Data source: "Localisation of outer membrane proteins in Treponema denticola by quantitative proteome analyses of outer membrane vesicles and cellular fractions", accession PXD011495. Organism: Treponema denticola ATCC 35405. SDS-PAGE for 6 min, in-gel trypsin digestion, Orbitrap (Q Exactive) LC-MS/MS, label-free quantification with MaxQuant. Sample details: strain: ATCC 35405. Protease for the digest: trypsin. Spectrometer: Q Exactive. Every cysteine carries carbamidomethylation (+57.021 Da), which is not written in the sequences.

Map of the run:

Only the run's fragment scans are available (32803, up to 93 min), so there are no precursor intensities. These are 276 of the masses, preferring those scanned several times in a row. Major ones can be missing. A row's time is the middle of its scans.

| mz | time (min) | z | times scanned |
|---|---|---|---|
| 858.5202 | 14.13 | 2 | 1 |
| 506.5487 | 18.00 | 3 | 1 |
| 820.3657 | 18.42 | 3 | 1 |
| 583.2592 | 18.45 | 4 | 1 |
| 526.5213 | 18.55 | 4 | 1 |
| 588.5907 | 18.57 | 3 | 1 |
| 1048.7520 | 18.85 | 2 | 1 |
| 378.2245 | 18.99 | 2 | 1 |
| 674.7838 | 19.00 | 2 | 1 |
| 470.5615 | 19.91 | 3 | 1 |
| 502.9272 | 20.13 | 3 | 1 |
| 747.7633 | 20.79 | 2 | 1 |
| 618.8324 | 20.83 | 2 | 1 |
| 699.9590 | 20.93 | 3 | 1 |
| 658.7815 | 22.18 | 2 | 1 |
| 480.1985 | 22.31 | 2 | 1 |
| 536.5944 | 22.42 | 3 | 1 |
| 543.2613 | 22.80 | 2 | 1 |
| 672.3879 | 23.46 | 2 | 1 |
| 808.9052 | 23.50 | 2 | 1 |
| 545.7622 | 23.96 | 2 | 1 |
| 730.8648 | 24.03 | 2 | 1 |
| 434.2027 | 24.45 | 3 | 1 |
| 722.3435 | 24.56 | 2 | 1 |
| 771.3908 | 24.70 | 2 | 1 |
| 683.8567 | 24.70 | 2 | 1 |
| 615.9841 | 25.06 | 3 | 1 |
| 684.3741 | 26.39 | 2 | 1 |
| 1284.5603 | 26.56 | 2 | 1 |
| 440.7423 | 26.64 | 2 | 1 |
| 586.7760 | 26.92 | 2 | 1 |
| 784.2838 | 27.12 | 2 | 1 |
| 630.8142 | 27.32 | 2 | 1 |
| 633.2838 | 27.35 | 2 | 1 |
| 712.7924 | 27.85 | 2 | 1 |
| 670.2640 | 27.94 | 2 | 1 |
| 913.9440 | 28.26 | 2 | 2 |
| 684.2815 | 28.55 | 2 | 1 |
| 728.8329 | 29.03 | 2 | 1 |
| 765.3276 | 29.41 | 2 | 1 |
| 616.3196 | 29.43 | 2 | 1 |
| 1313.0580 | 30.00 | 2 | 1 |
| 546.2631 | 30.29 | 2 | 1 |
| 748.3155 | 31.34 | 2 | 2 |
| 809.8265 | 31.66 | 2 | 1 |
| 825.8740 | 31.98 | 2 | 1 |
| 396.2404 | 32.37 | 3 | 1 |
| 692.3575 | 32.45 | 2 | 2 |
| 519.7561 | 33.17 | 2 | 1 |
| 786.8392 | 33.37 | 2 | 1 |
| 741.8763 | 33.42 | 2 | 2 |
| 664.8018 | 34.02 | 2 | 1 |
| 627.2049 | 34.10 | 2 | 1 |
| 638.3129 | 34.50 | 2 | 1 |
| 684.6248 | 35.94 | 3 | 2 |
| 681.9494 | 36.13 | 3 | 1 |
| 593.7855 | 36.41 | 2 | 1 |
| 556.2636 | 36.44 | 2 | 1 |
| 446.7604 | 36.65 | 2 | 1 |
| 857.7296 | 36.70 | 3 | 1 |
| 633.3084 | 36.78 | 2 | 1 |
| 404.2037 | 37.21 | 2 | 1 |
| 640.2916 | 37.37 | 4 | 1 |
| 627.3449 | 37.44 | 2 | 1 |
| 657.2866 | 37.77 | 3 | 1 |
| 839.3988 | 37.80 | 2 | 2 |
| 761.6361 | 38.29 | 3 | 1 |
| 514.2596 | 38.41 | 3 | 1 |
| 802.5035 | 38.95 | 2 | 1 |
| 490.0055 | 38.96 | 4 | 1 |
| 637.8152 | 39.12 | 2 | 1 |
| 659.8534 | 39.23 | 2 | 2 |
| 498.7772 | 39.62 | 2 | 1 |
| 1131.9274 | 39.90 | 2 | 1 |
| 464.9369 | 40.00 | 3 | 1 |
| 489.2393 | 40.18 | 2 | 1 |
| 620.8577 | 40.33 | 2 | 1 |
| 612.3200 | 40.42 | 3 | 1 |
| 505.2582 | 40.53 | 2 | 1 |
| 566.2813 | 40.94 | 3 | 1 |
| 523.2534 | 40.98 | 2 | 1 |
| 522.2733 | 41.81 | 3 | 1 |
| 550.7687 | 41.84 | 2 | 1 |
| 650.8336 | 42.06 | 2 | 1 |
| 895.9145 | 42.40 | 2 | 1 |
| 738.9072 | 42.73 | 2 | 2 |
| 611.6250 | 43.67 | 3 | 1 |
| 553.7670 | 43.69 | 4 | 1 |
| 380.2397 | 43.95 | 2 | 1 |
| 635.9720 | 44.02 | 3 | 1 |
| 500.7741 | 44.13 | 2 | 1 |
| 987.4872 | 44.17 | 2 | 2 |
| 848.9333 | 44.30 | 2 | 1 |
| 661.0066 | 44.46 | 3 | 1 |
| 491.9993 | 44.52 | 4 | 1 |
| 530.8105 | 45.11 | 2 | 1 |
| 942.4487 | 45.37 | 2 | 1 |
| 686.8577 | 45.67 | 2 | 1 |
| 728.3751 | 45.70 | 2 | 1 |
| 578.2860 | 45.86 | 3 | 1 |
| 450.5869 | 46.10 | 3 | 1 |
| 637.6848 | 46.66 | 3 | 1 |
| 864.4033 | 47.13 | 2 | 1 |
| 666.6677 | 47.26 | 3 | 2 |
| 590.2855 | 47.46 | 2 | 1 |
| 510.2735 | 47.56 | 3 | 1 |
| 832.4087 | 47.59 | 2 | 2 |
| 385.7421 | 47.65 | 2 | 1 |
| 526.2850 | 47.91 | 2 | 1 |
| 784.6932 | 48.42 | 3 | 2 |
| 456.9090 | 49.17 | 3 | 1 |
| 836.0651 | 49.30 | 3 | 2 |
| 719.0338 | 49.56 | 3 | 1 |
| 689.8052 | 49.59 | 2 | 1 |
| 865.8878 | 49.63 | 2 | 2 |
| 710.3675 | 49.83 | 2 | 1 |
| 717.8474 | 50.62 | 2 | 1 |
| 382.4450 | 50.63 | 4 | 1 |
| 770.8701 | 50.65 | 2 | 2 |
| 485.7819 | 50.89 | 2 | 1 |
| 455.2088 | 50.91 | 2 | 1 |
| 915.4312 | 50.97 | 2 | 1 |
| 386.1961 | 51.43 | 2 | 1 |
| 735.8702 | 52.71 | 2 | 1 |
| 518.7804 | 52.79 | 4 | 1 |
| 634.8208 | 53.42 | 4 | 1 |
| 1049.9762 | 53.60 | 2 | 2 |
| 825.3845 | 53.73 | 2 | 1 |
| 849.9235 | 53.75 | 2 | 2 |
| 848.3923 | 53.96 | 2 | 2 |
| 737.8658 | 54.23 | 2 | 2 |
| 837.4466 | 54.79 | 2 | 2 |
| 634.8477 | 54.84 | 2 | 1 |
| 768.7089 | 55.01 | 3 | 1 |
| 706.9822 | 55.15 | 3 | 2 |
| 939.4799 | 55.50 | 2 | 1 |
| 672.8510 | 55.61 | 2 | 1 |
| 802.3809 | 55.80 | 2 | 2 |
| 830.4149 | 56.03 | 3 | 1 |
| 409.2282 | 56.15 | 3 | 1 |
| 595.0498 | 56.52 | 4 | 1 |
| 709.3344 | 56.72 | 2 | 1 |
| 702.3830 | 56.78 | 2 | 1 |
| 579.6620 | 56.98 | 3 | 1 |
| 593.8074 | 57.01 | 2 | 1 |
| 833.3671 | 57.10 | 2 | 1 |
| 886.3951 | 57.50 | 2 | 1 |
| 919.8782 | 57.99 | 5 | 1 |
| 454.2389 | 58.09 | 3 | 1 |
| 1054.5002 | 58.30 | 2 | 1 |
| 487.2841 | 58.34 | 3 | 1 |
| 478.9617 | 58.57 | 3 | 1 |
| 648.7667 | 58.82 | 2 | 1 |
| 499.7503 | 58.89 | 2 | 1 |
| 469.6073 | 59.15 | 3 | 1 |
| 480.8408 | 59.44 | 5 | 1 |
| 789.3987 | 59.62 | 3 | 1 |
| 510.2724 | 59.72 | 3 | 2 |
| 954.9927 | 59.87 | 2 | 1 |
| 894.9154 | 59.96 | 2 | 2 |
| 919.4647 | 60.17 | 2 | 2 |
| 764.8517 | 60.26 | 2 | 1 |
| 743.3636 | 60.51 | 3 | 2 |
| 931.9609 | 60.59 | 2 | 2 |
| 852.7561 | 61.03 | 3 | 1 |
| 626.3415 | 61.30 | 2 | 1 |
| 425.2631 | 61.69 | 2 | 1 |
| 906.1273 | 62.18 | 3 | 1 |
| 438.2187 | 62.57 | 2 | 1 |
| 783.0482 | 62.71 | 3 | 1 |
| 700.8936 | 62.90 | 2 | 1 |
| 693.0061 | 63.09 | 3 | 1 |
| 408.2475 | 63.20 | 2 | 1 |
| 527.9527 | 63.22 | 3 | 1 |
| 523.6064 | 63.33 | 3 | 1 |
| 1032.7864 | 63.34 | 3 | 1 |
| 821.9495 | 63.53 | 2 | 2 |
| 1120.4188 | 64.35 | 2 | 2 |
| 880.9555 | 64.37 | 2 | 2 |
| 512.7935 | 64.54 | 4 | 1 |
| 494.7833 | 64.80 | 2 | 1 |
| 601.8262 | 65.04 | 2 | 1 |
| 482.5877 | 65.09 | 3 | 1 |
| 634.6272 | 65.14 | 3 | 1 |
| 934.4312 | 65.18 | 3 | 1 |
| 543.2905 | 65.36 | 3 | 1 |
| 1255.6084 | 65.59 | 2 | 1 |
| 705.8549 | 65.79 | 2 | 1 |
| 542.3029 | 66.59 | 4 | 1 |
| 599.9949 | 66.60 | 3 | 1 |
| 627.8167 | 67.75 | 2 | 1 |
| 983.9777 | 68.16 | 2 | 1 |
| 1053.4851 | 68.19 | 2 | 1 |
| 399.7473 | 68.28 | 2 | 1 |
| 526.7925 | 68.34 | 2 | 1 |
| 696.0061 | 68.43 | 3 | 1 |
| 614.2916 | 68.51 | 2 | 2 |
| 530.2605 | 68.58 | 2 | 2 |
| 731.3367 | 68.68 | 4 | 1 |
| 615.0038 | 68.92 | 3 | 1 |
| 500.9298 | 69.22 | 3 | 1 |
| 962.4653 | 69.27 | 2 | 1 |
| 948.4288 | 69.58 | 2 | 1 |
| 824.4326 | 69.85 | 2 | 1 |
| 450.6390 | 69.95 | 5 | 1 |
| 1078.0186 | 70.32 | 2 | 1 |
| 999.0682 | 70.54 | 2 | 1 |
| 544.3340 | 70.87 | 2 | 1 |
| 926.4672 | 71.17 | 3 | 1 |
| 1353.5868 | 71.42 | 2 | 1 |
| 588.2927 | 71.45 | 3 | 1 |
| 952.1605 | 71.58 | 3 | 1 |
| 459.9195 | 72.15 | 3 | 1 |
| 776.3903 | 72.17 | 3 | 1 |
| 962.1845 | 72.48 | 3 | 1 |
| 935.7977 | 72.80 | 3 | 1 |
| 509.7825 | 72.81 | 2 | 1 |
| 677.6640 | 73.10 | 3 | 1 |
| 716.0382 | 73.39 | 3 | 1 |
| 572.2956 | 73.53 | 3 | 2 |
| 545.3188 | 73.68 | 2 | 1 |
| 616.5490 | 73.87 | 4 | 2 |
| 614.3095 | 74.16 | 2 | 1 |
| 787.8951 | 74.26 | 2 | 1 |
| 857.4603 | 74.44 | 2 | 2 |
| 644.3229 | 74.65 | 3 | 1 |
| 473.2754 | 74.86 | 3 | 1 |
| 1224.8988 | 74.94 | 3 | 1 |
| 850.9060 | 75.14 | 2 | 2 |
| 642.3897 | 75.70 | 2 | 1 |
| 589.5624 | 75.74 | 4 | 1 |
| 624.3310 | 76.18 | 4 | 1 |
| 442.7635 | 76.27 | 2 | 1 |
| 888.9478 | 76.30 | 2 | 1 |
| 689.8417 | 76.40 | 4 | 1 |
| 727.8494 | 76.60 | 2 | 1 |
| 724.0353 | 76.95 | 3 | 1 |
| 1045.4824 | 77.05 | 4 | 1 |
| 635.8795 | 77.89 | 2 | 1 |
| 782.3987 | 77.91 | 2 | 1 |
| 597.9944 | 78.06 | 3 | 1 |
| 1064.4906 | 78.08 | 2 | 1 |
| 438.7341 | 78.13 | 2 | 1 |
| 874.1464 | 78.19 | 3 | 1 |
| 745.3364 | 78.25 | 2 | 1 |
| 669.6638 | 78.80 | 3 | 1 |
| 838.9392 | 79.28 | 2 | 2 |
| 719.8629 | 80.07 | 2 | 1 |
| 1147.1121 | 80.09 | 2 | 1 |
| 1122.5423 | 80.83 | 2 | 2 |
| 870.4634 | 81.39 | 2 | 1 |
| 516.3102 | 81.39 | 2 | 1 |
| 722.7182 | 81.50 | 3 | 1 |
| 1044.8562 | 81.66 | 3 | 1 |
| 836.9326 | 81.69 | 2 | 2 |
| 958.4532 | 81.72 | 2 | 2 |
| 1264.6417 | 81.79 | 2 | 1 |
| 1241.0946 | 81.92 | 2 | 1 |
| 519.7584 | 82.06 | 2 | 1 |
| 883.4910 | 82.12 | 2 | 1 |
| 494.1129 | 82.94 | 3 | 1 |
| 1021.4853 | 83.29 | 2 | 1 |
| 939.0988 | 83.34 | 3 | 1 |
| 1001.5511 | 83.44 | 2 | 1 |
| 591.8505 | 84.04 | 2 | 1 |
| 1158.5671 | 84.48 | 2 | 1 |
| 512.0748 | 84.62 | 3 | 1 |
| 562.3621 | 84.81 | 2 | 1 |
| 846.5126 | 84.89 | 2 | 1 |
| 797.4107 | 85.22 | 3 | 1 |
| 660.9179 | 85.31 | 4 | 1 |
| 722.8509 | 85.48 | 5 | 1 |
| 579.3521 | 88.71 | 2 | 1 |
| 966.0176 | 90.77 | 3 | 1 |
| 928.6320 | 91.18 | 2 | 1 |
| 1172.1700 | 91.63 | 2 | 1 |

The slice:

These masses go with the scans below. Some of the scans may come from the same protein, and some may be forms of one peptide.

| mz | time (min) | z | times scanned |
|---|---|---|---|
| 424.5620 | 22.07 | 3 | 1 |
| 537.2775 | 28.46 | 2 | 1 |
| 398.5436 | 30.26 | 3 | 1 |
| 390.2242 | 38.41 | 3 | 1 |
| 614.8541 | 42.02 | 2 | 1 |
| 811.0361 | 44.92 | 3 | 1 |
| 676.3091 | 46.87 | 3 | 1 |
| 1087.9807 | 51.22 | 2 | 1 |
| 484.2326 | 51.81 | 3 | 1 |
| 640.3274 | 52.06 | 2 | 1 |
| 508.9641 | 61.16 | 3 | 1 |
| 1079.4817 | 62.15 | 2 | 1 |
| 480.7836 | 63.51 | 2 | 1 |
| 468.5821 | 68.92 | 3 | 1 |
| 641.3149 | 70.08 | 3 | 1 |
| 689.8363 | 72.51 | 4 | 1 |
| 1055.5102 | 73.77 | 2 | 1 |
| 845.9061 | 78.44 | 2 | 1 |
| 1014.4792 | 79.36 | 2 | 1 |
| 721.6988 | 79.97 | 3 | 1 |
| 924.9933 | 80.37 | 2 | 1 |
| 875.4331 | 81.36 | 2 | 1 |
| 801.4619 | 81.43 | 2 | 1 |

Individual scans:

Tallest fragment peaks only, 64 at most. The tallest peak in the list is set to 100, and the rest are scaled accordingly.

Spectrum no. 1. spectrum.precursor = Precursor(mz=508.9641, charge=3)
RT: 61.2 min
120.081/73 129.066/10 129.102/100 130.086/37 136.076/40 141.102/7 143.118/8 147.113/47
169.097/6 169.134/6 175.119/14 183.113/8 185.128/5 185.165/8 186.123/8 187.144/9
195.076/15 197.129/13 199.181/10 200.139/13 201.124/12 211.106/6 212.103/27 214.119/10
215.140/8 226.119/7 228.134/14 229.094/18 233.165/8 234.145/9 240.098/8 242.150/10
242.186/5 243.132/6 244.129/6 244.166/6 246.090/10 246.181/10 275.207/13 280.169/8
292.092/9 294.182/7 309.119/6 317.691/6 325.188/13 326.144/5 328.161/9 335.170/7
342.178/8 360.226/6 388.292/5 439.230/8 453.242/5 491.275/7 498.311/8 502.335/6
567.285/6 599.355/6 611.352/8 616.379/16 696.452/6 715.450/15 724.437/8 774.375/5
Identified fragments: y1 +K = 147.113 | y2 +K = 275.207 | y3 +L = 388.292 | y4 +N = 502.335 | y5 +N = 616.379 | y6 +V = 715.450 | b2 +NP = 212.103 | b3 +N = 326.144 | b4 +I = 439.230 | b5 +Q = 567.285 | y1-H2O = 129.102 | y1-NH3 = 130.086 | y5-NH3 = 599.355 | b2-NH3 = 195.076 | b3-NH3 = 309.119 | int PNI = 325.188 | int VNN = 328.161 | int NNL = 342.178 | int PNIQ = 453.242
Candidate peptides:
1) NPNIQQIVNNLKK isolated at M+2 (confident, 99%)

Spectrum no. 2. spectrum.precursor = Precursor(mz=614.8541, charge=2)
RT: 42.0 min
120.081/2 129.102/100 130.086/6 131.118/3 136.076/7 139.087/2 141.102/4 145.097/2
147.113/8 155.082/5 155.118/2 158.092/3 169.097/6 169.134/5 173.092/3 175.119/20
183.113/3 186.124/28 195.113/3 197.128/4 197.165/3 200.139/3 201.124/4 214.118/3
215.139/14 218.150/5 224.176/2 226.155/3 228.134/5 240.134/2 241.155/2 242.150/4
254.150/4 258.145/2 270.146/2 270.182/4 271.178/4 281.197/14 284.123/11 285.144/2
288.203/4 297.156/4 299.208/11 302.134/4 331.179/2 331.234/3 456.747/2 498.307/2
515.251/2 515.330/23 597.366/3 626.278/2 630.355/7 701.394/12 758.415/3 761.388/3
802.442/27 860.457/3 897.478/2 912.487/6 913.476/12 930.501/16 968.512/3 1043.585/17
Identified fragments: y1 +R = 175.119 | y2 +L = 288.203 | y4 +NL = 515.330 | y5 +D = 630.355 | y6 +A = 701.394 | y7 +T = 802.442 | y8 +Q = 930.501 | y9 +L = 1043.585 | b2 +GK = 186.124 | b3 +L = 299.208 | y1-NH3 = 158.092 | y2-NH3 = 271.178 | y4-NH3 = 498.307 | y8-H2O = 912.487 | y8-NH3 = 913.476 | y8-H2O++ = 456.747 | b2-NH3 = 169.097 | b3-H2O = 281.197 | int TA-CO = 145.097 | int TA-H2O = 155.082 | int TA = 173.092 | int NL-CO = 200.139 | int NL = 228.134 | int LQ = 242.150
Candidate peptides:
1) GKLQTADNLLR (confident, 99%)

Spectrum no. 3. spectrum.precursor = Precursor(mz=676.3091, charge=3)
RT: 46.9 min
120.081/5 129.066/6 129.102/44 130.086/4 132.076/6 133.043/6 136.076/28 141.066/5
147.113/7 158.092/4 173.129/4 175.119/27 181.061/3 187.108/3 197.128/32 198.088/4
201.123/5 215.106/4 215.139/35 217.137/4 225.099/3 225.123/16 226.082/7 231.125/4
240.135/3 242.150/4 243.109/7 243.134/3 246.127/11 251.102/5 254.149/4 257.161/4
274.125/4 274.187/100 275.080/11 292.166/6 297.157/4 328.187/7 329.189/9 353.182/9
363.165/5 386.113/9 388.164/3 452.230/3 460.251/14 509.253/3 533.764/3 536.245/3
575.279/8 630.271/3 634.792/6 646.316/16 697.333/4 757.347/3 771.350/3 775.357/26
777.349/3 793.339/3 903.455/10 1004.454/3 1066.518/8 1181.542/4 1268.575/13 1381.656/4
Identified fragments: y1 +R = 175.119 | y2 +V = 274.187 | y4 +AD = 460.251 | y5 +D = 575.279 | y6 +A = 646.316 | y7 +E = 775.357 | y8 +K = 903.455 | y8++ = 452.230 | y9 +Y = 1066.518 | y9++ = 533.764 | y10 +D = 1181.542 | y11 +S = 1268.575 | y11++ = 634.792 | y12 +I = 1381.656 | y13++ +C = 771.350 | b2 +EL = 243.134 | y1-NH3 = 158.092 | y2-NH3 = 257.161 | y7-H2O = 757.347 | b2-H2O = 225.123 | b3-H2O = 353.182 | a2 = 215.139 | int IS-CO = 173.129 | int IS = 201.123 | int LQ = 242.150 | int QN = 243.109 | int NC = 275.080 | int YK = 292.166 | int NCI = 388.164 | immonium C(cam) = 133.043 | immonium Y = 136.076
Candidate peptides:
1) ELQNCISDYKEADADVR isolated at M+1 (leaning, 80%)
2) ELQN[+0.9840]CISDYKEADADVR (doubtful, 20%)

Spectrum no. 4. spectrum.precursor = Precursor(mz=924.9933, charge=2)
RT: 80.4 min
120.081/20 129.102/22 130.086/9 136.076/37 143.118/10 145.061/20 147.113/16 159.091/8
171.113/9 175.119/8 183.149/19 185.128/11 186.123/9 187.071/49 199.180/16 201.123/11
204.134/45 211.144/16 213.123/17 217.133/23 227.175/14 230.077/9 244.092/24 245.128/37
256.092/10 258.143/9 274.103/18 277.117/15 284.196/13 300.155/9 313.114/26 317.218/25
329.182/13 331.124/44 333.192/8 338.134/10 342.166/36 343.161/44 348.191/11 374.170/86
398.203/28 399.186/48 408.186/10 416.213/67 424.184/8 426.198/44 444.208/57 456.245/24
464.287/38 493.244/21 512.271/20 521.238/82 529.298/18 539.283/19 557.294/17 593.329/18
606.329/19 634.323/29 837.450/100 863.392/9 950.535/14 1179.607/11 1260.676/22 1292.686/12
Identified fragments: y1 +K = 147.113 | y2 +G = 204.134 | y3 +I = 317.218 | y4 +F = 464.287 | y5 +E = 593.329 | y7 +PF = 837.450 | y8 +I = 950.535 | y10 +ND = 1179.607 | y11 +I = 1292.686 | b2 +SG = 145.061 | b3 +E = 274.103 | b4 +G = 331.124 | b5 +L = 444.208 | b6 +I = 557.294 | y1-H2O = 129.102 | y1-NH3 = 130.086 | y2-H2O = 186.123 | b3-H2O = 256.092 | b4-H2O = 313.114 | b5-H2O = 426.198 | b6-H2O = 539.283 | a5 = 416.213 | a6 = 529.298 | int GEG = 244.092 | int GLI = 284.196 | int EGL = 300.155 | int IND = 343.161 | int PFE = 374.170 | int FEF = 424.184 | int IIND = 456.245 | int PFEF = 521.238 | int PFEFI = 634.323 | immonium F = 120.081
Candidate peptides:
1) SGEGLIINDIPFEFIGK (confident, 99%)

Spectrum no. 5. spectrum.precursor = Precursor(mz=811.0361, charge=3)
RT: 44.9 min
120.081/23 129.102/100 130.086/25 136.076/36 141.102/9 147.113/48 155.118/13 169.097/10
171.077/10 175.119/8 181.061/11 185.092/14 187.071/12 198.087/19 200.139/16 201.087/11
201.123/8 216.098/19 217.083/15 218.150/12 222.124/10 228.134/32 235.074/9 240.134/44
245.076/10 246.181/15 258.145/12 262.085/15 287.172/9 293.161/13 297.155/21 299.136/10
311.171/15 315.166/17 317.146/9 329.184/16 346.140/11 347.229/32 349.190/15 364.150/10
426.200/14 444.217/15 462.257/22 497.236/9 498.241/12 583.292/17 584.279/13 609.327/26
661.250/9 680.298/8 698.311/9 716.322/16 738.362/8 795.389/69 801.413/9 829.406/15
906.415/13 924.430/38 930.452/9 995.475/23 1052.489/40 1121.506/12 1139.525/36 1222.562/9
Identified fragments: y1 +K = 147.113 | y2 +V = 246.181 | y3 +T = 347.229 | y4 +D = 462.257 | y5 +F = 609.327 | y6 +E = 738.362 | y7 +G = 795.389 | y8 +E = 924.430 | y9 +A = 995.475 | y9++ = 498.241 | y10 +G = 1052.489 | y11 +S = 1139.525 | b2 +EK = 258.145 | b3 +A = 329.184 | b8 = 716.322 | b9 +I = 829.406 | b10 +T = 930.452 | y1-H2O = 129.102 | y1-NH3 = 130.086 | y8-H2O = 906.415 | y11-H2O = 1121.506 | y12-CH4SO = 1222.562 | b2-H2O = 240.134 | b3-H2O = 311.171 | b4-H2O = 426.200 | b5-H2O = 497.236 | b8-H2O = 698.311 | a9 = 801.413 | int AD = 187.071 | int TN-H2O = 198.087 | int KA = 200.139 | int AE = 201.087 | int TV = 201.123 | int TN = 216.098 | int DT = 217.083 | int GGI = 228.134 | int M[+15.9949]S = 235.074 | int NM[+15.9949] = 262.085 | int TTN-H2O = 299.136 | int KAD = 315.166 | int TTN = 317.146 | int FDT-H2O = 346.140 | int FDT = 364.150 | immonium F = 120.081
Candidate peptides:
1) EKADASGGITTNM[+15.9949]SGAEGEFDTVK (confident, 99%)

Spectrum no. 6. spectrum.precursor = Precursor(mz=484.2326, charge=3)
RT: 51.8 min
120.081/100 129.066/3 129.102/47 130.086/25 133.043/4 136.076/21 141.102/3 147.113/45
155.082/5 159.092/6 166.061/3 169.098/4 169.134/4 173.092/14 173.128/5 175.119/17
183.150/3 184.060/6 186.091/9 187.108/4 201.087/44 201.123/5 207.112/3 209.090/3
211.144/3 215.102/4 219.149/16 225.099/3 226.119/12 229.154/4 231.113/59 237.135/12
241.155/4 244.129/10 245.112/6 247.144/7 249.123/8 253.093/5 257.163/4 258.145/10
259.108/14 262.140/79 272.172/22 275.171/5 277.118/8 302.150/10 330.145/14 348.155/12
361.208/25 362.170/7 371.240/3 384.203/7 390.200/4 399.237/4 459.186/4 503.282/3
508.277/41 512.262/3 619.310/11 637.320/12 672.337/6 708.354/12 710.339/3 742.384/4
Identified fragments: y1 +K = 147.113 | y2 +Q = 275.171 | y3 +D = 390.200 | y4 +L = 503.282 | b2 +VH = 237.135 | b3 +F = 384.203 | b4 +Q = 512.262 | y1-H2O = 129.102 | y1-NH3 = 130.086 | y2-H2O = 257.163 | y2-NH3 = 258.145 | immonium F = 120.081 | immonium C(cam) = 133.043
Candidate peptides:
1) VHFQCEFLDQK (confident, 99%)

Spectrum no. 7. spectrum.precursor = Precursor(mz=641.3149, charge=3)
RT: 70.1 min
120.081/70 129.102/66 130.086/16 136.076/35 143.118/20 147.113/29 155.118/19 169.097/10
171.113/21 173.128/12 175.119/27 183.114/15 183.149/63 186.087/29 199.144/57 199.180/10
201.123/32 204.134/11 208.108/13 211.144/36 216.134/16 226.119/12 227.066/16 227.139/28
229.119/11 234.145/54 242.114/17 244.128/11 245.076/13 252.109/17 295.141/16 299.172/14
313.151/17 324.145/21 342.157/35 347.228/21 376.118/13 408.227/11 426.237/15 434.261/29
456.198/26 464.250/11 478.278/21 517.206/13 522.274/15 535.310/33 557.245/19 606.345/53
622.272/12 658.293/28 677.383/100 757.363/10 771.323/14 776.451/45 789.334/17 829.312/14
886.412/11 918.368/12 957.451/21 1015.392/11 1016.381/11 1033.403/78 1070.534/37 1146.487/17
Identified fragments: y1 +K = 147.113 | y2 +S = 234.145 | y3 +L = 347.228 | y4 +S = 434.261 | y5 +T = 535.310 | y6 +A = 606.345 | y7 +A = 677.383 | y8 +V = 776.451 | b3 +GFH = 342.157 | b4 +N = 456.198 | b5 +T = 557.245 | b6 +T = 658.293 | b7 +M = 789.334 | b9 +ED = 1033.403 | b9++ = 517.206 | b10 +I = 1146.487 | y1-H2O = 129.102 | y1-NH3 = 130.086 | y2-H2O = 216.134 | b3-H2O = 324.145 | b7-H2O = 771.323 | b9-H2O = 1015.392 | b9-NH3 = 1016.381 | int VA-CO = 143.118 | int VA = 171.113 | int SL-CO = 173.128 | int SL-H2O = 183.114 | int SL = 201.123 | int AAT-H2O = 226.119 | int ED-H2O = 227.066 | int DI = 229.119 | int AAT = 244.128 | int ED = 245.076 | int HN = 252.109 | int MED = 376.118 | immonium F = 120.081
Candidate peptides:
1) GFHNTTMEDIVAATSLSK (confident, 99%)

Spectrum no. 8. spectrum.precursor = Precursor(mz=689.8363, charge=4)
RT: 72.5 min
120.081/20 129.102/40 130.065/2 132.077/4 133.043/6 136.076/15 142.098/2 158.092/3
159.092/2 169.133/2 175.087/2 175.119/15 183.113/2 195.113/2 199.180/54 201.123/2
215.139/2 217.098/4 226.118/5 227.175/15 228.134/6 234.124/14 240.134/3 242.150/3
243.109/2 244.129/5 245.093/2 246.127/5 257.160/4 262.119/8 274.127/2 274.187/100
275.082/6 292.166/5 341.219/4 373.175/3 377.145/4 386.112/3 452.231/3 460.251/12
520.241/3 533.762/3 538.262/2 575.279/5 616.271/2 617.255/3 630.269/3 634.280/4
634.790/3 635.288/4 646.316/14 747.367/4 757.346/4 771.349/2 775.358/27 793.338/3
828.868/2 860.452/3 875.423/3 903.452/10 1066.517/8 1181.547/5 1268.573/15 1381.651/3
Identified fragments: y1 +R = 175.119 | y2 +V = 274.187 | y3++ +D = 195.113 | y4 +A = 460.251 | y5 +D = 575.279 | y6 +A = 646.316 | y7 +E = 775.358 | y8 +K = 903.452 | y8++ = 452.231 | y9 +Y = 1066.517 | y9++ = 533.762 | y10 +D = 1181.547 | y11 +S = 1268.573 | y11++ = 634.790 | y12 +I = 1381.651 | y13++ +C = 771.349 | b2 +LL = 227.175 | b3 +N = 341.219 | b7 = 860.452 | y1-NH3 = 158.092 | y2-NH3 = 257.160 | y7-H2O = 757.346 | a2 = 199.180 | int IS-H2O = 183.113 | int IS = 201.123 | int LN = 228.134 | int NF-CO = 234.124 | int LQ = 242.150 | int QN = 243.109 | int DK = 244.129 | int NF = 262.119 | int NC = 275.082 | int YK = 292.166 | int NFD = 377.145 | int FDKE = 520.241 | immonium F = 120.081 | immonium C(cam) = 133.043 | immonium Y = 136.076 | y11++ iso1 = 635.288
Candidate peptides:
1) LLNFDKELQNCISDYKEADADVR (confident, 99%)

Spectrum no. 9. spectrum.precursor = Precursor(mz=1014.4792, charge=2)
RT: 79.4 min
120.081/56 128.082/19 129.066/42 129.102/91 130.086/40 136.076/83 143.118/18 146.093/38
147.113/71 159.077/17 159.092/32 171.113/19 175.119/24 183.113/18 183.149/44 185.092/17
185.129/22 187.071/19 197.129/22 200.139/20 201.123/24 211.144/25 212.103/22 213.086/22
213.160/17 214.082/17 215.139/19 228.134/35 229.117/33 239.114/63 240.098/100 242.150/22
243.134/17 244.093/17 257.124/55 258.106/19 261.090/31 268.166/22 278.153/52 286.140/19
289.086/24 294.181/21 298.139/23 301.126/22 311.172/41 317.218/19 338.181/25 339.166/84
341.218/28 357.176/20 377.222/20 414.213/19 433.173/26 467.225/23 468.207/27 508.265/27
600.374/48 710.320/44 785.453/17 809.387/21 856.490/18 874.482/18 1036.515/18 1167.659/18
Identified fragments: y1 +K = 147.113 | y2 +M = 278.153 | y3 +V = 377.222 | y4 +M = 508.265 | y6 +SD = 710.320 | y7 +V = 809.387 | y9 +NL = 1036.515 | b2 +QQ = 257.124 | y1-H2O = 129.102 | y1-NH3 = 130.086 | b2-H2O = 239.114 | b2-NH3 = 240.098 | b3-H2O = 338.181 | b3-NH3 = 339.166 | b4-H2O = 467.225 | b4-NH3 = 468.207 | int QVE = 357.176 | int WNL = 414.213 | int VSDM = 433.173 | immonium Y = 136.076 | immonium W = 159.092
Candidate peptides:
1) QQVESAYWNLVSDMVMK (confident, 99%)

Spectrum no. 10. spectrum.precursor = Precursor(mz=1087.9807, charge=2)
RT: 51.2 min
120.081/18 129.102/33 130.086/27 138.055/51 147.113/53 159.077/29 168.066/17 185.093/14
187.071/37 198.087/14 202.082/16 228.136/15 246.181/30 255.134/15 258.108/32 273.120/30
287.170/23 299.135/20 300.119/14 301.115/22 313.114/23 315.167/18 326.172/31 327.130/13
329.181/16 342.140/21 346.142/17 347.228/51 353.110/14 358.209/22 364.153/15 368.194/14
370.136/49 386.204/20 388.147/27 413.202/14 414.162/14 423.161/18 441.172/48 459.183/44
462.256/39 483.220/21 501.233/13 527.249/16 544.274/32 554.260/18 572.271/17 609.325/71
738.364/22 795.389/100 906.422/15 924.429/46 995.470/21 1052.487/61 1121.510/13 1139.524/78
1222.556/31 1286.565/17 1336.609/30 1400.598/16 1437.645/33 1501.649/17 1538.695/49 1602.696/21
Identified fragments: y1 +K = 147.113 | y2 +V = 246.181 | y3 +T = 347.228 | y4 +D = 462.256 | y5 +F = 609.325 | y6 +E = 738.364 | y7 +G = 795.389 | y8 +E = 924.429 | y9 +A = 995.470 | y10 +G = 1052.487 | y11 +S = 1139.524 | y12 +M[+15.9949] = 1286.565 | y13 +N = 1400.598 | y14 +T = 1501.649 | y15 +T = 1602.696 | b2 +AD = 187.071 | b3 +A = 258.108 | b6 +SGG = 459.183 | b7 +I = 572.271 | y1-H2O = 129.102 | y1-NH3 = 130.086 | y8-H2O = 906.422 | y11-H2O = 1121.510 | y12-CH4SO = 1222.556 | y13-CH4SO = 1336.609 | y14-CH4SO = 1437.645 | y15-CH4SO = 1538.695 | b4-H2O = 327.130 | b6-H2O = 441.172 | b7-H2O = 554.260 | a2 = 159.077 | a7 = 544.274 | int SGG = 202.082 | int GGI = 228.136 | int ASGG = 273.120 | int SGGI = 315.167 | int GGIT = 329.181 | int FDT-H2O = 346.142 | int FDT = 364.153 | immonium F = 120.081
Candidate peptides:
1) ADASGGITTNM[+15.9949]SGAEGEFDTVK isolated at M+1 (confident, 99%)

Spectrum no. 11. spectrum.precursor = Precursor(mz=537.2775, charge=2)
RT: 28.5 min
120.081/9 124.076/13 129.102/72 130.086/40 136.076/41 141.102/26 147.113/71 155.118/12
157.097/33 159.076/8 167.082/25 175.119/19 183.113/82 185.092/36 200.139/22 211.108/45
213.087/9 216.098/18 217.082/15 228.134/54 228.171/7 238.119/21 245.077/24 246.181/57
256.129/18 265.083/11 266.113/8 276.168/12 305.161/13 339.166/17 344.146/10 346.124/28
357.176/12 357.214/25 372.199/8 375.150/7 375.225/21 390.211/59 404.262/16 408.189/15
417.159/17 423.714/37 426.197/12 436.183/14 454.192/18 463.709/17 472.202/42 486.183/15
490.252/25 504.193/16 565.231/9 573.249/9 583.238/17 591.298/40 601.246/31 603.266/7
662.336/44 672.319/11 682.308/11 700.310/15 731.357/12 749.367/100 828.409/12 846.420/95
Identified fragments: y1 +K = 147.113 | y2 +V = 246.181 | y3 +E = 375.225 | y4 +D = 490.252 | y5 +T = 591.298 | y6 +A = 662.336 | y7 +S = 749.367 | y8 +P = 846.420 | y8++ = 423.714 | b2 +IN = 228.134 | y1-H2O = 129.102 | y1-NH3 = 130.086 | y2-H2O = 228.171 | y3-H2O = 357.214 | y7-H2O = 731.357 | y8-H2O = 828.409 | b2-NH3 = 211.108 | b7-NH3 = 682.308 | a2 = 200.139 | int PS-CO = 157.097 | int SA = 159.076 | int PS-H2O = 167.082 | int PS = 185.092 | int TD = 217.082 | int PSA-H2O = 238.119 | int DE = 245.077 | int PSA = 256.129 | int DEV = 344.146 | int TDE = 346.124 | int PSAT = 357.176 | int SATD = 375.150 | int ATDE = 417.159 | int PSATD = 472.202 | int PSATDE = 601.246
Candidate peptides:
1) INPSATDEVK (confident, 99%)

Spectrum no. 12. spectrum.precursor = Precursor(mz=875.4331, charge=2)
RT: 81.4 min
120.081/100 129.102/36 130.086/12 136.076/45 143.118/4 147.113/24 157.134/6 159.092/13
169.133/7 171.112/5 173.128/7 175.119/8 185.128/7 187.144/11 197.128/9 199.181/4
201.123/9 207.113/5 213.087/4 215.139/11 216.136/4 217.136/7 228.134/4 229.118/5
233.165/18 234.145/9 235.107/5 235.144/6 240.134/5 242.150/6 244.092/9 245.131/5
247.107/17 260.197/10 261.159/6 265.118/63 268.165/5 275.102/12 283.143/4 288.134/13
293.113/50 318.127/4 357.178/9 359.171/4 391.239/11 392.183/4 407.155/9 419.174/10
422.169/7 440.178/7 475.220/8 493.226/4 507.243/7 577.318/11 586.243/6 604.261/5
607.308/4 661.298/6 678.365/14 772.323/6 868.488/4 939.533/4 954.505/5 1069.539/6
Identified fragments: y1 +K = 147.113 | y2 +I = 260.197 | y3 +M = 391.239 | y4 +W = 577.318 | y5 +T = 678.365 | y7 +YI = 954.505 | y8 +D = 1069.539 | b2 +EY = 293.113 | b3 +F = 440.178 | y1-H2O = 129.102 | y1-NH3 = 130.086 | b2-H2O = 275.102 | b3-H2O = 422.169 | a2 = 265.118 | int IT-CO = 187.144 | int IT-H2O = 197.128 | int IT = 215.139 | int MI-CO = 217.136 | int FI-CO = 233.165 | int IQ = 242.150 | int QD = 244.092 | int MI = 245.131 | int FI = 261.159 | int TW = 288.134 | int WM = 318.127 | int IQD = 357.178 | int DYI = 392.183 | int QDY = 407.155 | int TWM = 419.174 | int DYIT = 493.226 | immonium F = 120.081 | immonium Y = 136.076 | immonium W = 159.092
Candidate peptides:
1) EYFIQDYITWMIK (confident, 99%)

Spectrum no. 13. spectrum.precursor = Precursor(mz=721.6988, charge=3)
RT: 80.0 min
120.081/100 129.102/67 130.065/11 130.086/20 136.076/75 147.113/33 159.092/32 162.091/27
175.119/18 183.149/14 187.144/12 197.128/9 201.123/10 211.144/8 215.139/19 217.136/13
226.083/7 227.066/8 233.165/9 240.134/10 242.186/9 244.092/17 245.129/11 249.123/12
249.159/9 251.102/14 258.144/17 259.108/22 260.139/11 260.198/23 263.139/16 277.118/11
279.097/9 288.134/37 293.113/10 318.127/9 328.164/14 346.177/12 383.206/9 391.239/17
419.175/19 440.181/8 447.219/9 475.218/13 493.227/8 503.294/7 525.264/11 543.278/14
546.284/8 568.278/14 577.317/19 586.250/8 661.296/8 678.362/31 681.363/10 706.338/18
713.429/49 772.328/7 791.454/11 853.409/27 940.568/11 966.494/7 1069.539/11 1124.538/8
Compared with scan 12, this peptide measures about 413.22 Da heavier. Shared peaks include scan 12's y1, y2, y3, y4, y5 and y8. Shifted by that mass: that scan's b2 to 706.338 (b6 here), b3 to 853.409 (b7 here).
Identified fragments: y1 +K = 147.113 | y2 +I = 260.198 | y3 +M = 391.239 | y4 +W = 577.317 | y5 +T = 678.362 | y6 +I = 791.454 | y8 +DY = 1069.539 | b5 = 543.278 | b6 +Y = 706.338 | b7 +F = 853.409 | b8 +I = 966.494 | y1-H2O = 129.102 | y1-NH3 = 130.086 | y2-H2O = 242.186 | b5-H2O = 525.264 | b5-H2O++ = 263.139 | a3 = 258.144 | int IT-CO = 187.144 | int IT-H2O = 197.128 | int IT = 215.139 | int QD = 244.092 | int DY-CO = 251.102 | int TW-CO = 260.139 | int DY = 279.097 | int TW = 288.134 | int EY = 293.113 | int WM = 318.127 | int TWM = 419.175 | int EYF = 440.181 | int DYIT = 493.227 | int KEYF = 568.278 | immonium F = 120.081 | immonium Y = 136.076 | immonium W = 159.092
Candidate peptides:
1) GDIKEYFIQDYITWMIK (confident, 99%)

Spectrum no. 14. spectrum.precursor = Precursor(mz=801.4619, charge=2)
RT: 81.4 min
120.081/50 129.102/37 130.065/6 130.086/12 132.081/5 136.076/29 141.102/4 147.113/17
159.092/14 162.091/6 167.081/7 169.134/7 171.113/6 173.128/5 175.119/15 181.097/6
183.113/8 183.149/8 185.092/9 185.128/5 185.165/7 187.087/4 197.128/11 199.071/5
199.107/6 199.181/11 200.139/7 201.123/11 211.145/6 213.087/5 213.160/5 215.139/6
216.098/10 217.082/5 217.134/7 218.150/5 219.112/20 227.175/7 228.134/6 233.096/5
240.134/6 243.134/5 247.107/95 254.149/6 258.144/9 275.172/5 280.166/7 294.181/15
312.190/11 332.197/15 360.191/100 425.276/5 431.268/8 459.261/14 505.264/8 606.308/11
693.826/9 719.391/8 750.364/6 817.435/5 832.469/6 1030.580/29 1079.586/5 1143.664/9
Identified fragments: y1 +K = 147.113 | y2 +Q = 275.172 | y4 +TE = 505.264 | y5 +T = 606.308 | y6 +L = 719.391 | y7 +L = 832.469 | y9 +PT = 1030.580 | y10 +L = 1143.664 | b2 +[+26.0157]-YG = 247.107 | b3 +L = 360.191 | b4 +V = 459.261 | y1-H2O = 129.102 | y1-NH3 = 130.086 | y2-NH3 = 258.144 | a1 = 162.091 | a2 = 219.112 | a3 = 332.197 | a4 = 431.268 | int GL = 171.113 | int PT-H2O = 181.097 | int LP-CO = 183.149 | int LV-CO = 185.165 | int TL-H2O = 197.128 | int PT = 199.107 | int LL-CO = 199.181 | int LP = 211.145 | int LV = 213.160 | int TL = 215.139 | int LL = 227.175 | int LPT-H2O = 294.181 | int LPT = 312.190 | int LPTL = 425.276 | immonium Y = 136.076
Candidate peptides:
1) [+26.0157]-YGLVLPTLLTTEQK (fairly confident, 90%)

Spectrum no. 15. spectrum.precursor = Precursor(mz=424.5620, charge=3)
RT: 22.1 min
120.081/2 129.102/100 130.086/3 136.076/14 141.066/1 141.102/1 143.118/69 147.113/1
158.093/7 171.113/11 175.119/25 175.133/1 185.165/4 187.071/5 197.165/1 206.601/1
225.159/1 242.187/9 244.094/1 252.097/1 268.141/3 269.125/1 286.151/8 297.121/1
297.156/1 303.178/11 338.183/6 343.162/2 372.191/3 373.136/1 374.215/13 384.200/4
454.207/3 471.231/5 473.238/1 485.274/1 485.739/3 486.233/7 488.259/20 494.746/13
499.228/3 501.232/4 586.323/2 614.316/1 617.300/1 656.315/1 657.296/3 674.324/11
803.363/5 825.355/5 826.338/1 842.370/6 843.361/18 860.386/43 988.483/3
Identified fragments: y1 +R = 175.119 | y2 +Q = 303.178 | y3 +A = 374.215 | y4 +N = 488.259 | y5 +E = 617.300 | y6 +G = 674.324 | y7 +E = 803.363 | y8 +G = 860.386 | y9 +K = 988.483 | y9++ = 494.746 | b2 +AV = 171.113 | y1-NH3 = 158.093 | y2-NH3 = 286.151 | y4-NH3 = 471.231 | y6-H2O = 656.315 | y6-NH3 = 657.296 | y8-H2O = 842.370 | y8-NH3 = 843.361 | y9-H2O++ = 485.739 | y9-NH3++ = 486.233 | b8-NH3++ = 384.200 | a2 = 143.118 | int GE = 187.071 | int LK = 242.187 | int EN = 244.094 | int KGEG = 372.191 | int GEGE = 373.136
Candidate peptides:
1) AVLKGEGENAQR (confident, 99%)

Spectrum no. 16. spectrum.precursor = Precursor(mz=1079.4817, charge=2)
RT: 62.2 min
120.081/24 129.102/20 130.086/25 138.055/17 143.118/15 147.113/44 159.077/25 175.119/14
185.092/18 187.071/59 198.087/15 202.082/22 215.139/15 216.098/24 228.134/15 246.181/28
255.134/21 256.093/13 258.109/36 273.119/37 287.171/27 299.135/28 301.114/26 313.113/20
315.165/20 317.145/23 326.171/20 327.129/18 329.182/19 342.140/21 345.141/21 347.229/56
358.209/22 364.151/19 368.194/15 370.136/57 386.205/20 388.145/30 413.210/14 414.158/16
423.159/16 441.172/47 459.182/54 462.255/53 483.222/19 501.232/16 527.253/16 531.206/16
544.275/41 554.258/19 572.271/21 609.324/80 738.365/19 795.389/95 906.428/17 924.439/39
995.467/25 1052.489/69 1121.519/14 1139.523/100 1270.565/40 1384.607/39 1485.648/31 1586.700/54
Relative to scan 5, this peptide measures about 273.14 Da lighter. The peaks in common include that scan's y4, y5, y6, y7, y8, y9, y10 and y11.
Identified fragments: y1 +K = 147.113 | y2 +V = 246.181 | y3 +T = 347.229 | y4 +D = 462.255 | y5 +F = 609.324 | y6 +E = 738.365 | y7 +G = 795.389 | y8 +E = 924.439 | y9 +A = 995.467 | y10 +G = 1052.489 | y11 +S = 1139.523 | y12 +M = 1270.565 | y13 +N = 1384.607 | y14 +T = 1485.648 | y15 +T = 1586.700 | b2 +AD = 187.071 | b3 +A = 258.109 | b4 +S = 345.141 | b6 +GG = 459.182 | b7 +I = 572.271 | y1-H2O = 129.102 | y1-NH3 = 130.086 | y8-H2O = 906.428 | y11-H2O = 1121.519 | b4-H2O = 327.129 | b6-H2O = 441.172 | b7-H2O = 554.258 | a2 = 159.077 | a4 = 317.145 | a7 = 544.275 | int TN-H2O = 198.087 | int SGG = 202.082 | int IT = 215.139 | int TN = 216.098 | int GGI = 228.134 | int ASGG = 273.119 | int SGGI = 315.165 | int GGIT = 329.182 | int FDT = 364.151 | immonium F = 120.081
Candidate peptides:
1) ADASGGITTNMSGAEGEFDTVK (confident, 99%)

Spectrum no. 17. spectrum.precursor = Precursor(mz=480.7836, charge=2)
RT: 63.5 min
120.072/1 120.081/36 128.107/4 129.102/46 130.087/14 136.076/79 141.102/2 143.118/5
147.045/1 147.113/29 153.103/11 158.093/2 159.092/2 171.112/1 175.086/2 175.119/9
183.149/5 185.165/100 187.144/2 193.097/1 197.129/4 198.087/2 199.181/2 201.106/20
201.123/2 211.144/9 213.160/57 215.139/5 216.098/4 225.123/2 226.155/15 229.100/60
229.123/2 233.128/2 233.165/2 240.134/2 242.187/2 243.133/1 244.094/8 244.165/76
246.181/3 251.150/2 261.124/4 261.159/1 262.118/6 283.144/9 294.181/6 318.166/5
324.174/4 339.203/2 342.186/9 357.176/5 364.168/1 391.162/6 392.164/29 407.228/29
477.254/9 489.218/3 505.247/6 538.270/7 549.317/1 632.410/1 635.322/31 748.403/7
Identified fragments: y1 +K = 147.113 | y2 +P = 244.165 | y3 +Y = 407.228 | y4 +M = 538.270 | y5 +P = 635.322 | y5++ = 318.166 | y6 +I = 748.403 | b2 +IV = 213.160 | y1-H2O = 129.102 | y1-NH3 = 130.087 | y2-H2O = 226.155 | y4-NH3++ = 261.124 | a2 = 185.165 | int IP-CO = 183.149 | int PM-CO = 201.106 | int IP = 211.144 | int PM = 229.100 | int IPM = 342.186 | int PMY = 392.164 | int PMYP = 489.218 | int IPMY = 505.247 | immonium Y = 136.076
Candidate peptides:
1) IVIPMYPK (confident, 99%)

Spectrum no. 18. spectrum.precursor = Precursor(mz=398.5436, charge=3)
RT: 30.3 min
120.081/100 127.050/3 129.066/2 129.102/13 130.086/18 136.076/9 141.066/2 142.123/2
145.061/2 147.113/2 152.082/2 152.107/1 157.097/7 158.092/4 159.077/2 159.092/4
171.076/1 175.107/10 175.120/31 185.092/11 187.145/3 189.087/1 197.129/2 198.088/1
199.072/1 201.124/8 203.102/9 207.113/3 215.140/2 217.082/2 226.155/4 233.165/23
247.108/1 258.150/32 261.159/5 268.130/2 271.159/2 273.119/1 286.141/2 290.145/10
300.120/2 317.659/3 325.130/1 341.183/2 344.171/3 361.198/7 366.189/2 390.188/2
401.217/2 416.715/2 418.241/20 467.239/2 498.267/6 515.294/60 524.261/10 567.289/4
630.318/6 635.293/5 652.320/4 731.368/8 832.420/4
Identified fragments: y1 +R = 175.120 | y2 +D = 290.145 | y3 +K = 418.241 | y4 +P = 515.294 | y4++ = 258.150 | y5 +D = 630.318 | y6 +T = 731.368 | y6++ = 366.189 | y7 +T = 832.420 | y7++ = 416.715 | y8++ +T = 467.239 | b2 +FL = 261.159 | y1-NH3 = 158.092 | y2-NH3 = 273.119 | y3-NH3 = 401.217 | y4-NH3 = 498.267 | a2 = 233.165 | int TT-CO = 175.107 | int TT-H2O = 185.092 | int LT-CO = 187.145 | int TD-CO = 189.087 | int LT-H2O = 197.129 | int TD-H2O = 199.072 | int TT = 203.102 | int LT = 215.140 | int TD = 217.082 | int PK = 226.155 | int DPK = 341.183 | immonium F = 120.081
Candidate peptides:
1) FLTTTDPKDR (confident, 99%)

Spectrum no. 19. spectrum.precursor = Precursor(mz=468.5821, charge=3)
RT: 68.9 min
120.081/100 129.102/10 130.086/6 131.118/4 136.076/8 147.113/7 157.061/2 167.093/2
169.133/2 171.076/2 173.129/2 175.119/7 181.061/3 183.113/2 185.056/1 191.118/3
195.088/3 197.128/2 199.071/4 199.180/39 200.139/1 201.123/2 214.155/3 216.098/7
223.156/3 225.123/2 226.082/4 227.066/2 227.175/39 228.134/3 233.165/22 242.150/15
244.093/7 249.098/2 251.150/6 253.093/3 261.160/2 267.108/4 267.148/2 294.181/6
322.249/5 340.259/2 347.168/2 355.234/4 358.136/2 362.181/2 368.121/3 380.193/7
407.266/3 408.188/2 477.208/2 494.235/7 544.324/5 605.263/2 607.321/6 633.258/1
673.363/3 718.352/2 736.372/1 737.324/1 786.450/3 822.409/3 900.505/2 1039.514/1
Identified fragments: y1 +K = 147.113 | y2 +F = 294.181 | y3 +L = 407.266 | y4 +H = 544.324 | y5 +E = 673.363 | y6 +L = 786.450 | b2 +FI = 261.160 | y1-H2O = 129.102 | y1-NH3 = 130.086 | a2 = 233.165 | int NEN = 358.136 | int LEH-H2O = 362.181 | int LEH = 380.193 | int NLEH = 494.235 | immonium F = 120.081
Candidate peptides:
1) FINENLEHLFK (confident, 99%)

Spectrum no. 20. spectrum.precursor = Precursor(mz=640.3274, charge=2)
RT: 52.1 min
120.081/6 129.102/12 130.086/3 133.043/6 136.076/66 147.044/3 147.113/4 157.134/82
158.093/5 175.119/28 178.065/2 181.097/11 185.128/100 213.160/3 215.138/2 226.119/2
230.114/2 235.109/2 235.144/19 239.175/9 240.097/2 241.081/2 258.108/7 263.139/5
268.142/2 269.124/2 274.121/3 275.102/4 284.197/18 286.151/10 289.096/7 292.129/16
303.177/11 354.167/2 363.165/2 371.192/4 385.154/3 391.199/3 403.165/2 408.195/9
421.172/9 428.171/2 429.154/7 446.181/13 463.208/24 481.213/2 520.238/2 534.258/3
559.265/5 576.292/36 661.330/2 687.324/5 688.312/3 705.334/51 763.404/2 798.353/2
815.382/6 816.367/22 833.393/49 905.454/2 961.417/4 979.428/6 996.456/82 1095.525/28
Identified fragments: y1 +R = 175.119 | y2 +Q = 303.177 | y3 +C = 463.208 | y4 +L = 576.292 | y5 +E = 705.334 | y6 +Q = 833.393 | y7 +Y = 996.456 | y8 +V = 1095.525 | b2 +AL = 185.128 | b3 +V = 284.197 | y1-NH3 = 158.093 | y2-NH3 = 286.151 | y3-NH3 = 446.181 | y4-NH3 = 559.265 | y5-NH3 = 688.312 | y6-H2O = 815.382 | y6-NH3 = 816.367 | y6-H2O++ = 408.195 | y7-NH3 = 979.428 | a2 = 157.134 | int LV = 213.160 | int QE-CO = 230.114 | int VY-CO = 235.144 | int QE-H2O = 240.097 | int QE = 258.108 | int VY = 263.139 | int LC = 274.121 | int CQ = 289.096 | int YQ = 292.129 | int QEL = 371.192 | int ELC-H2O = 385.154 | int VYQ = 391.199 | int ELC = 403.165 | int YQE = 421.172 | int VYQE = 520.238 | int YQEL = 534.258 | immonium C(cam) = 133.043 | immonium Y = 136.076
Candidate peptides:
1) ALVYQELCQR (confident, 99%)

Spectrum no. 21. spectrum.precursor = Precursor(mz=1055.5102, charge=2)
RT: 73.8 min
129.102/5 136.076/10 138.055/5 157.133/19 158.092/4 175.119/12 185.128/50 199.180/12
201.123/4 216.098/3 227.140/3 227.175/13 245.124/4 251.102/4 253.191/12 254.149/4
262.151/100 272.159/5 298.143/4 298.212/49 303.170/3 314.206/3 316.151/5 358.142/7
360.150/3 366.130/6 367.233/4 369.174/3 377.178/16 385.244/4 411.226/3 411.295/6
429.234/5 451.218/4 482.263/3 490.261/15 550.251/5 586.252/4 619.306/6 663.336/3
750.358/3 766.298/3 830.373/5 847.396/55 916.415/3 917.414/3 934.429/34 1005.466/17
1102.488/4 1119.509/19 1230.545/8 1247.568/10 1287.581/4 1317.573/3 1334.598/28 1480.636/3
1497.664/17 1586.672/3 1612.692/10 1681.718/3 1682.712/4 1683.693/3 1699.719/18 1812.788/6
Identified fragments: y1 +R = 175.119 | y2 +S = 262.151 | y3 +D = 377.178 | y4 +I = 490.261 | y5 +E = 619.306 | y7 +PM = 847.396 | y8 +S = 934.429 | y9 +A = 1005.466 | y10 +N = 1119.509 | y11 +Q = 1247.568 | y12 +S = 1334.598 | y13 +Y = 1497.664 | y14 +D = 1612.692 | y15 +S = 1699.719 | b2 +AL = 185.128 | b3 +I = 298.212 | b4 +L = 411.295 | y1-NH3 = 158.092 | y2-NH3 = 245.124 | y3-NH3 = 360.150 | y7-NH3 = 830.373 | y8-H2O = 916.415 | y10-NH3 = 1102.488 | y11-NH3 = 1230.545 | y12-NH3 = 1317.573 | y13-NH3 = 1480.636 | y15-H2O = 1681.718 | a2 = 157.133 | int LI-CO = 199.180 | int LS = 201.123 | int SQ = 216.098 | int LI = 227.175 | int YS = 251.102 | int ILS = 314.206 | int LSD = 316.151 | int PME = 358.142 | int SDY = 366.130 | int ILSD = 429.234 | int PMEID = 586.252 | immonium Y = 136.076 | y8-H2O iso1 = 917.414 | y15-H2O iso1 = 1682.712
Candidate peptides:
1) ALILSDYSQNASPMEIDSR (confident, 99%)

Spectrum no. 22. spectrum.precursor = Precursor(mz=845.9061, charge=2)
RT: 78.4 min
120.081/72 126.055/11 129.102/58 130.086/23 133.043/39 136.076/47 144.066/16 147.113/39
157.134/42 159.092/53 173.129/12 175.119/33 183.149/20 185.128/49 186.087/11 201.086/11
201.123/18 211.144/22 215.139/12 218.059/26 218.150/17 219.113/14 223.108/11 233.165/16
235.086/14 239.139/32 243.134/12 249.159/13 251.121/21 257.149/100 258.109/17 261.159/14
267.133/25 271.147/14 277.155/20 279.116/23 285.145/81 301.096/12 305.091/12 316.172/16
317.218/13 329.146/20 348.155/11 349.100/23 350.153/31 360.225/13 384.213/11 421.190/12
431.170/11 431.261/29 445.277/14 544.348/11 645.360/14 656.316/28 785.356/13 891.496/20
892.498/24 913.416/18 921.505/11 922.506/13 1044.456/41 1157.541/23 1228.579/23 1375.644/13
Identified fragments: y1 +R = 175.119 | y5 = 656.316 | y6 +E = 785.356 | y7 +Q = 913.416 | y8 +M = 1044.456 | y9 +I = 1157.541 | y10 +A = 1228.579 | y11 +F = 1375.644 | b2 +AI = 185.128 | b3 +M = 316.172 | a2 = 157.134 | int MFA = 350.153 | immonium F = 120.081 | immonium Y = 136.076
Candidate peptides:
1) AIMFAIMQEGNYFR (confident, 99%)

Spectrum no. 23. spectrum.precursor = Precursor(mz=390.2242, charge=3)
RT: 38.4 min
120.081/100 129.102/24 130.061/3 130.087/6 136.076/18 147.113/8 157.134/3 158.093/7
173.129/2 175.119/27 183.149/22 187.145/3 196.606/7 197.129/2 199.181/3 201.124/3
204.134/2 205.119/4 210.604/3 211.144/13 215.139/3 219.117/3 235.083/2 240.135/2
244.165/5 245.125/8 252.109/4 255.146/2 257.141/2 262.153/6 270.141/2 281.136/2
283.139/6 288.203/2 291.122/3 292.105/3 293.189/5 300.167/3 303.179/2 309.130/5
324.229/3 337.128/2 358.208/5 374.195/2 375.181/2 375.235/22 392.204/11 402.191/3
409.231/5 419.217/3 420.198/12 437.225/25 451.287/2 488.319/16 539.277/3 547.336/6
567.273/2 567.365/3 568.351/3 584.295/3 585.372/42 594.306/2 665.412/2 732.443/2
Identified fragments: y1 +R = 175.119 | y2 +S = 262.153 | y3 +L = 375.235 | y4 +I = 488.319 | y5 +P = 585.372 | y5++ = 293.189 | y6 +F = 732.443 | b3 +KGN = 300.167 | b4 +H = 437.225 | b4++ = 219.117 | b5 +F = 584.295 | y1-NH3 = 158.093 | y2-NH3 = 245.125 | y3-NH3 = 358.208 | y5-H2O = 567.365 | y5-NH3 = 568.351 | b3-NH3 = 283.139 | b4-H2O = 419.217 | b4-NH3 = 420.198 | b4-NH3++ = 210.604 | b5-NH3 = 567.273 | a4 = 409.231 | int LS-CO = 173.129 | int PI-CO = 183.149 | int LS = 201.124 | int PI = 211.144 | int NH = 252.109 | int GNH = 309.130 | int PIL = 324.229 | immonium F = 120.081
Candidate peptides:
1) KGNHFPILSR (confident, 99%)

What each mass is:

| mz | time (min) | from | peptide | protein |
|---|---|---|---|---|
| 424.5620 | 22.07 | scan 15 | AVLKGEGENAQR | Uncharacterized protein (Q73J25) |
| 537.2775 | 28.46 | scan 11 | INPSATDEVK | Uncharacterized protein (Q73J25) |
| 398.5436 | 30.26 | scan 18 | FLTTTDPKDR | Uncharacterized protein (Q73J25) |
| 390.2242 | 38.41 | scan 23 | KGNHFPILSR | Uncharacterized protein (Q73J25) |
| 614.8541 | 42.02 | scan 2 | GKLQTADNLLR | Uncharacterized protein (Q73J25) |
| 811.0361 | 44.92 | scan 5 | EKADASGGITTNM[+15.9949]SGAEGEFDTVK | Uncharacterized protein (Q73J25) |
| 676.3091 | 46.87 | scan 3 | ELQNCISDYKEADADVR isolated at M+1 (uncertain) | Uncharacterized protein (Q73J25) |
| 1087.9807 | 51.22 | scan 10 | ADASGGITTNM[+15.9949]SGAEGEFDTVK isolated at M+1 | Uncharacterized protein (Q73J25) |
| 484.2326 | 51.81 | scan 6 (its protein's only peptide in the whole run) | VHFQCEFLDQK | PilZ domain-containing protein (Q73N38) (rests on one peptide) |
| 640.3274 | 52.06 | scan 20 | ALVYQELCQR | Uncharacterized protein (Q73J25) |
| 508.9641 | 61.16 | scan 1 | NPNIQQIVNNLKK isolated at M+2 | RCK N-terminal domain-containing protein (Q73JP4) |
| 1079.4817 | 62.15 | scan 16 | ADASGGITTNMSGAEGEFDTVK | Uncharacterized protein (Q73J25) |
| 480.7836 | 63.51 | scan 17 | IVIPMYPK | Uncharacterized protein (Q73J25) |
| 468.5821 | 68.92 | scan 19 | FINENLEHLFK | Transcriptional regulator, TetR family (Q73QW1) |
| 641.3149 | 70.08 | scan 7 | GFHNTTMEDIVAATSLSK | Transcriptional regulator, TetR family (Q73QW1) |
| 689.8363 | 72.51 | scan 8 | LLNFDKELQNCISDYKEADADVR | Uncharacterized protein (Q73J25) |
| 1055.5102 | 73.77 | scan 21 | ALILSDYSQNASPMEIDSR | RCK N-terminal domain-containing protein (Q73JP4) |
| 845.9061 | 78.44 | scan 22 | AIMFAIMQEGNYFR | Transcriptional regulator, TetR family (Q73QW1) |
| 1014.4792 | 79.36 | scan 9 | QQVESAYWNLVSDMVMK | Uncharacterized protein (Q73J25) |
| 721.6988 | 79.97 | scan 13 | GDIKEYFIQDYITWMIK | Uncharacterized protein (Q73J25) |
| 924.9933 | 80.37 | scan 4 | SGEGLIINDIPFEFIGK | RCK N-terminal domain-containing protein (Q73JP4) |
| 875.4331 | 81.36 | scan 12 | EYFIQDYITWMIK | Uncharacterized protein (Q73J25) |
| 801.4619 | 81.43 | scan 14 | [+26.0157]-YGLVLPTLLTTEQK | Uncharacterized protein (Q73J25) |

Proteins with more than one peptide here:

- Scans 1, 4 and 21: 3 peptides of RCK N-terminal domain-containing protein (TDE_2438, Q73JP4). These scans cover residues 218-236, 306-322 and 361-373 of its 430 residues.
- Scans 2, 3, 5, 8, 9, 10, 11, 12, 13, 14, 15, 16, 17, 18, 20 and 23: 15 peptides of Uncharacterized protein (TDE_2751, Q73J25). These scans cover residues 49-60, 68-77, 82-98, 114-127, 158-167, 186-196, 250-272, 276-299, 309-318, 392-399, 445-461 and 495-504 of its 514 residues.
- Scans 7, 19 and 22: 3 peptides of Transcriptional regulator, TetR family (TDE_0332, Q73QW1). These scans cover residues 28-45, 57-70 and 136-146 of its 208 residues.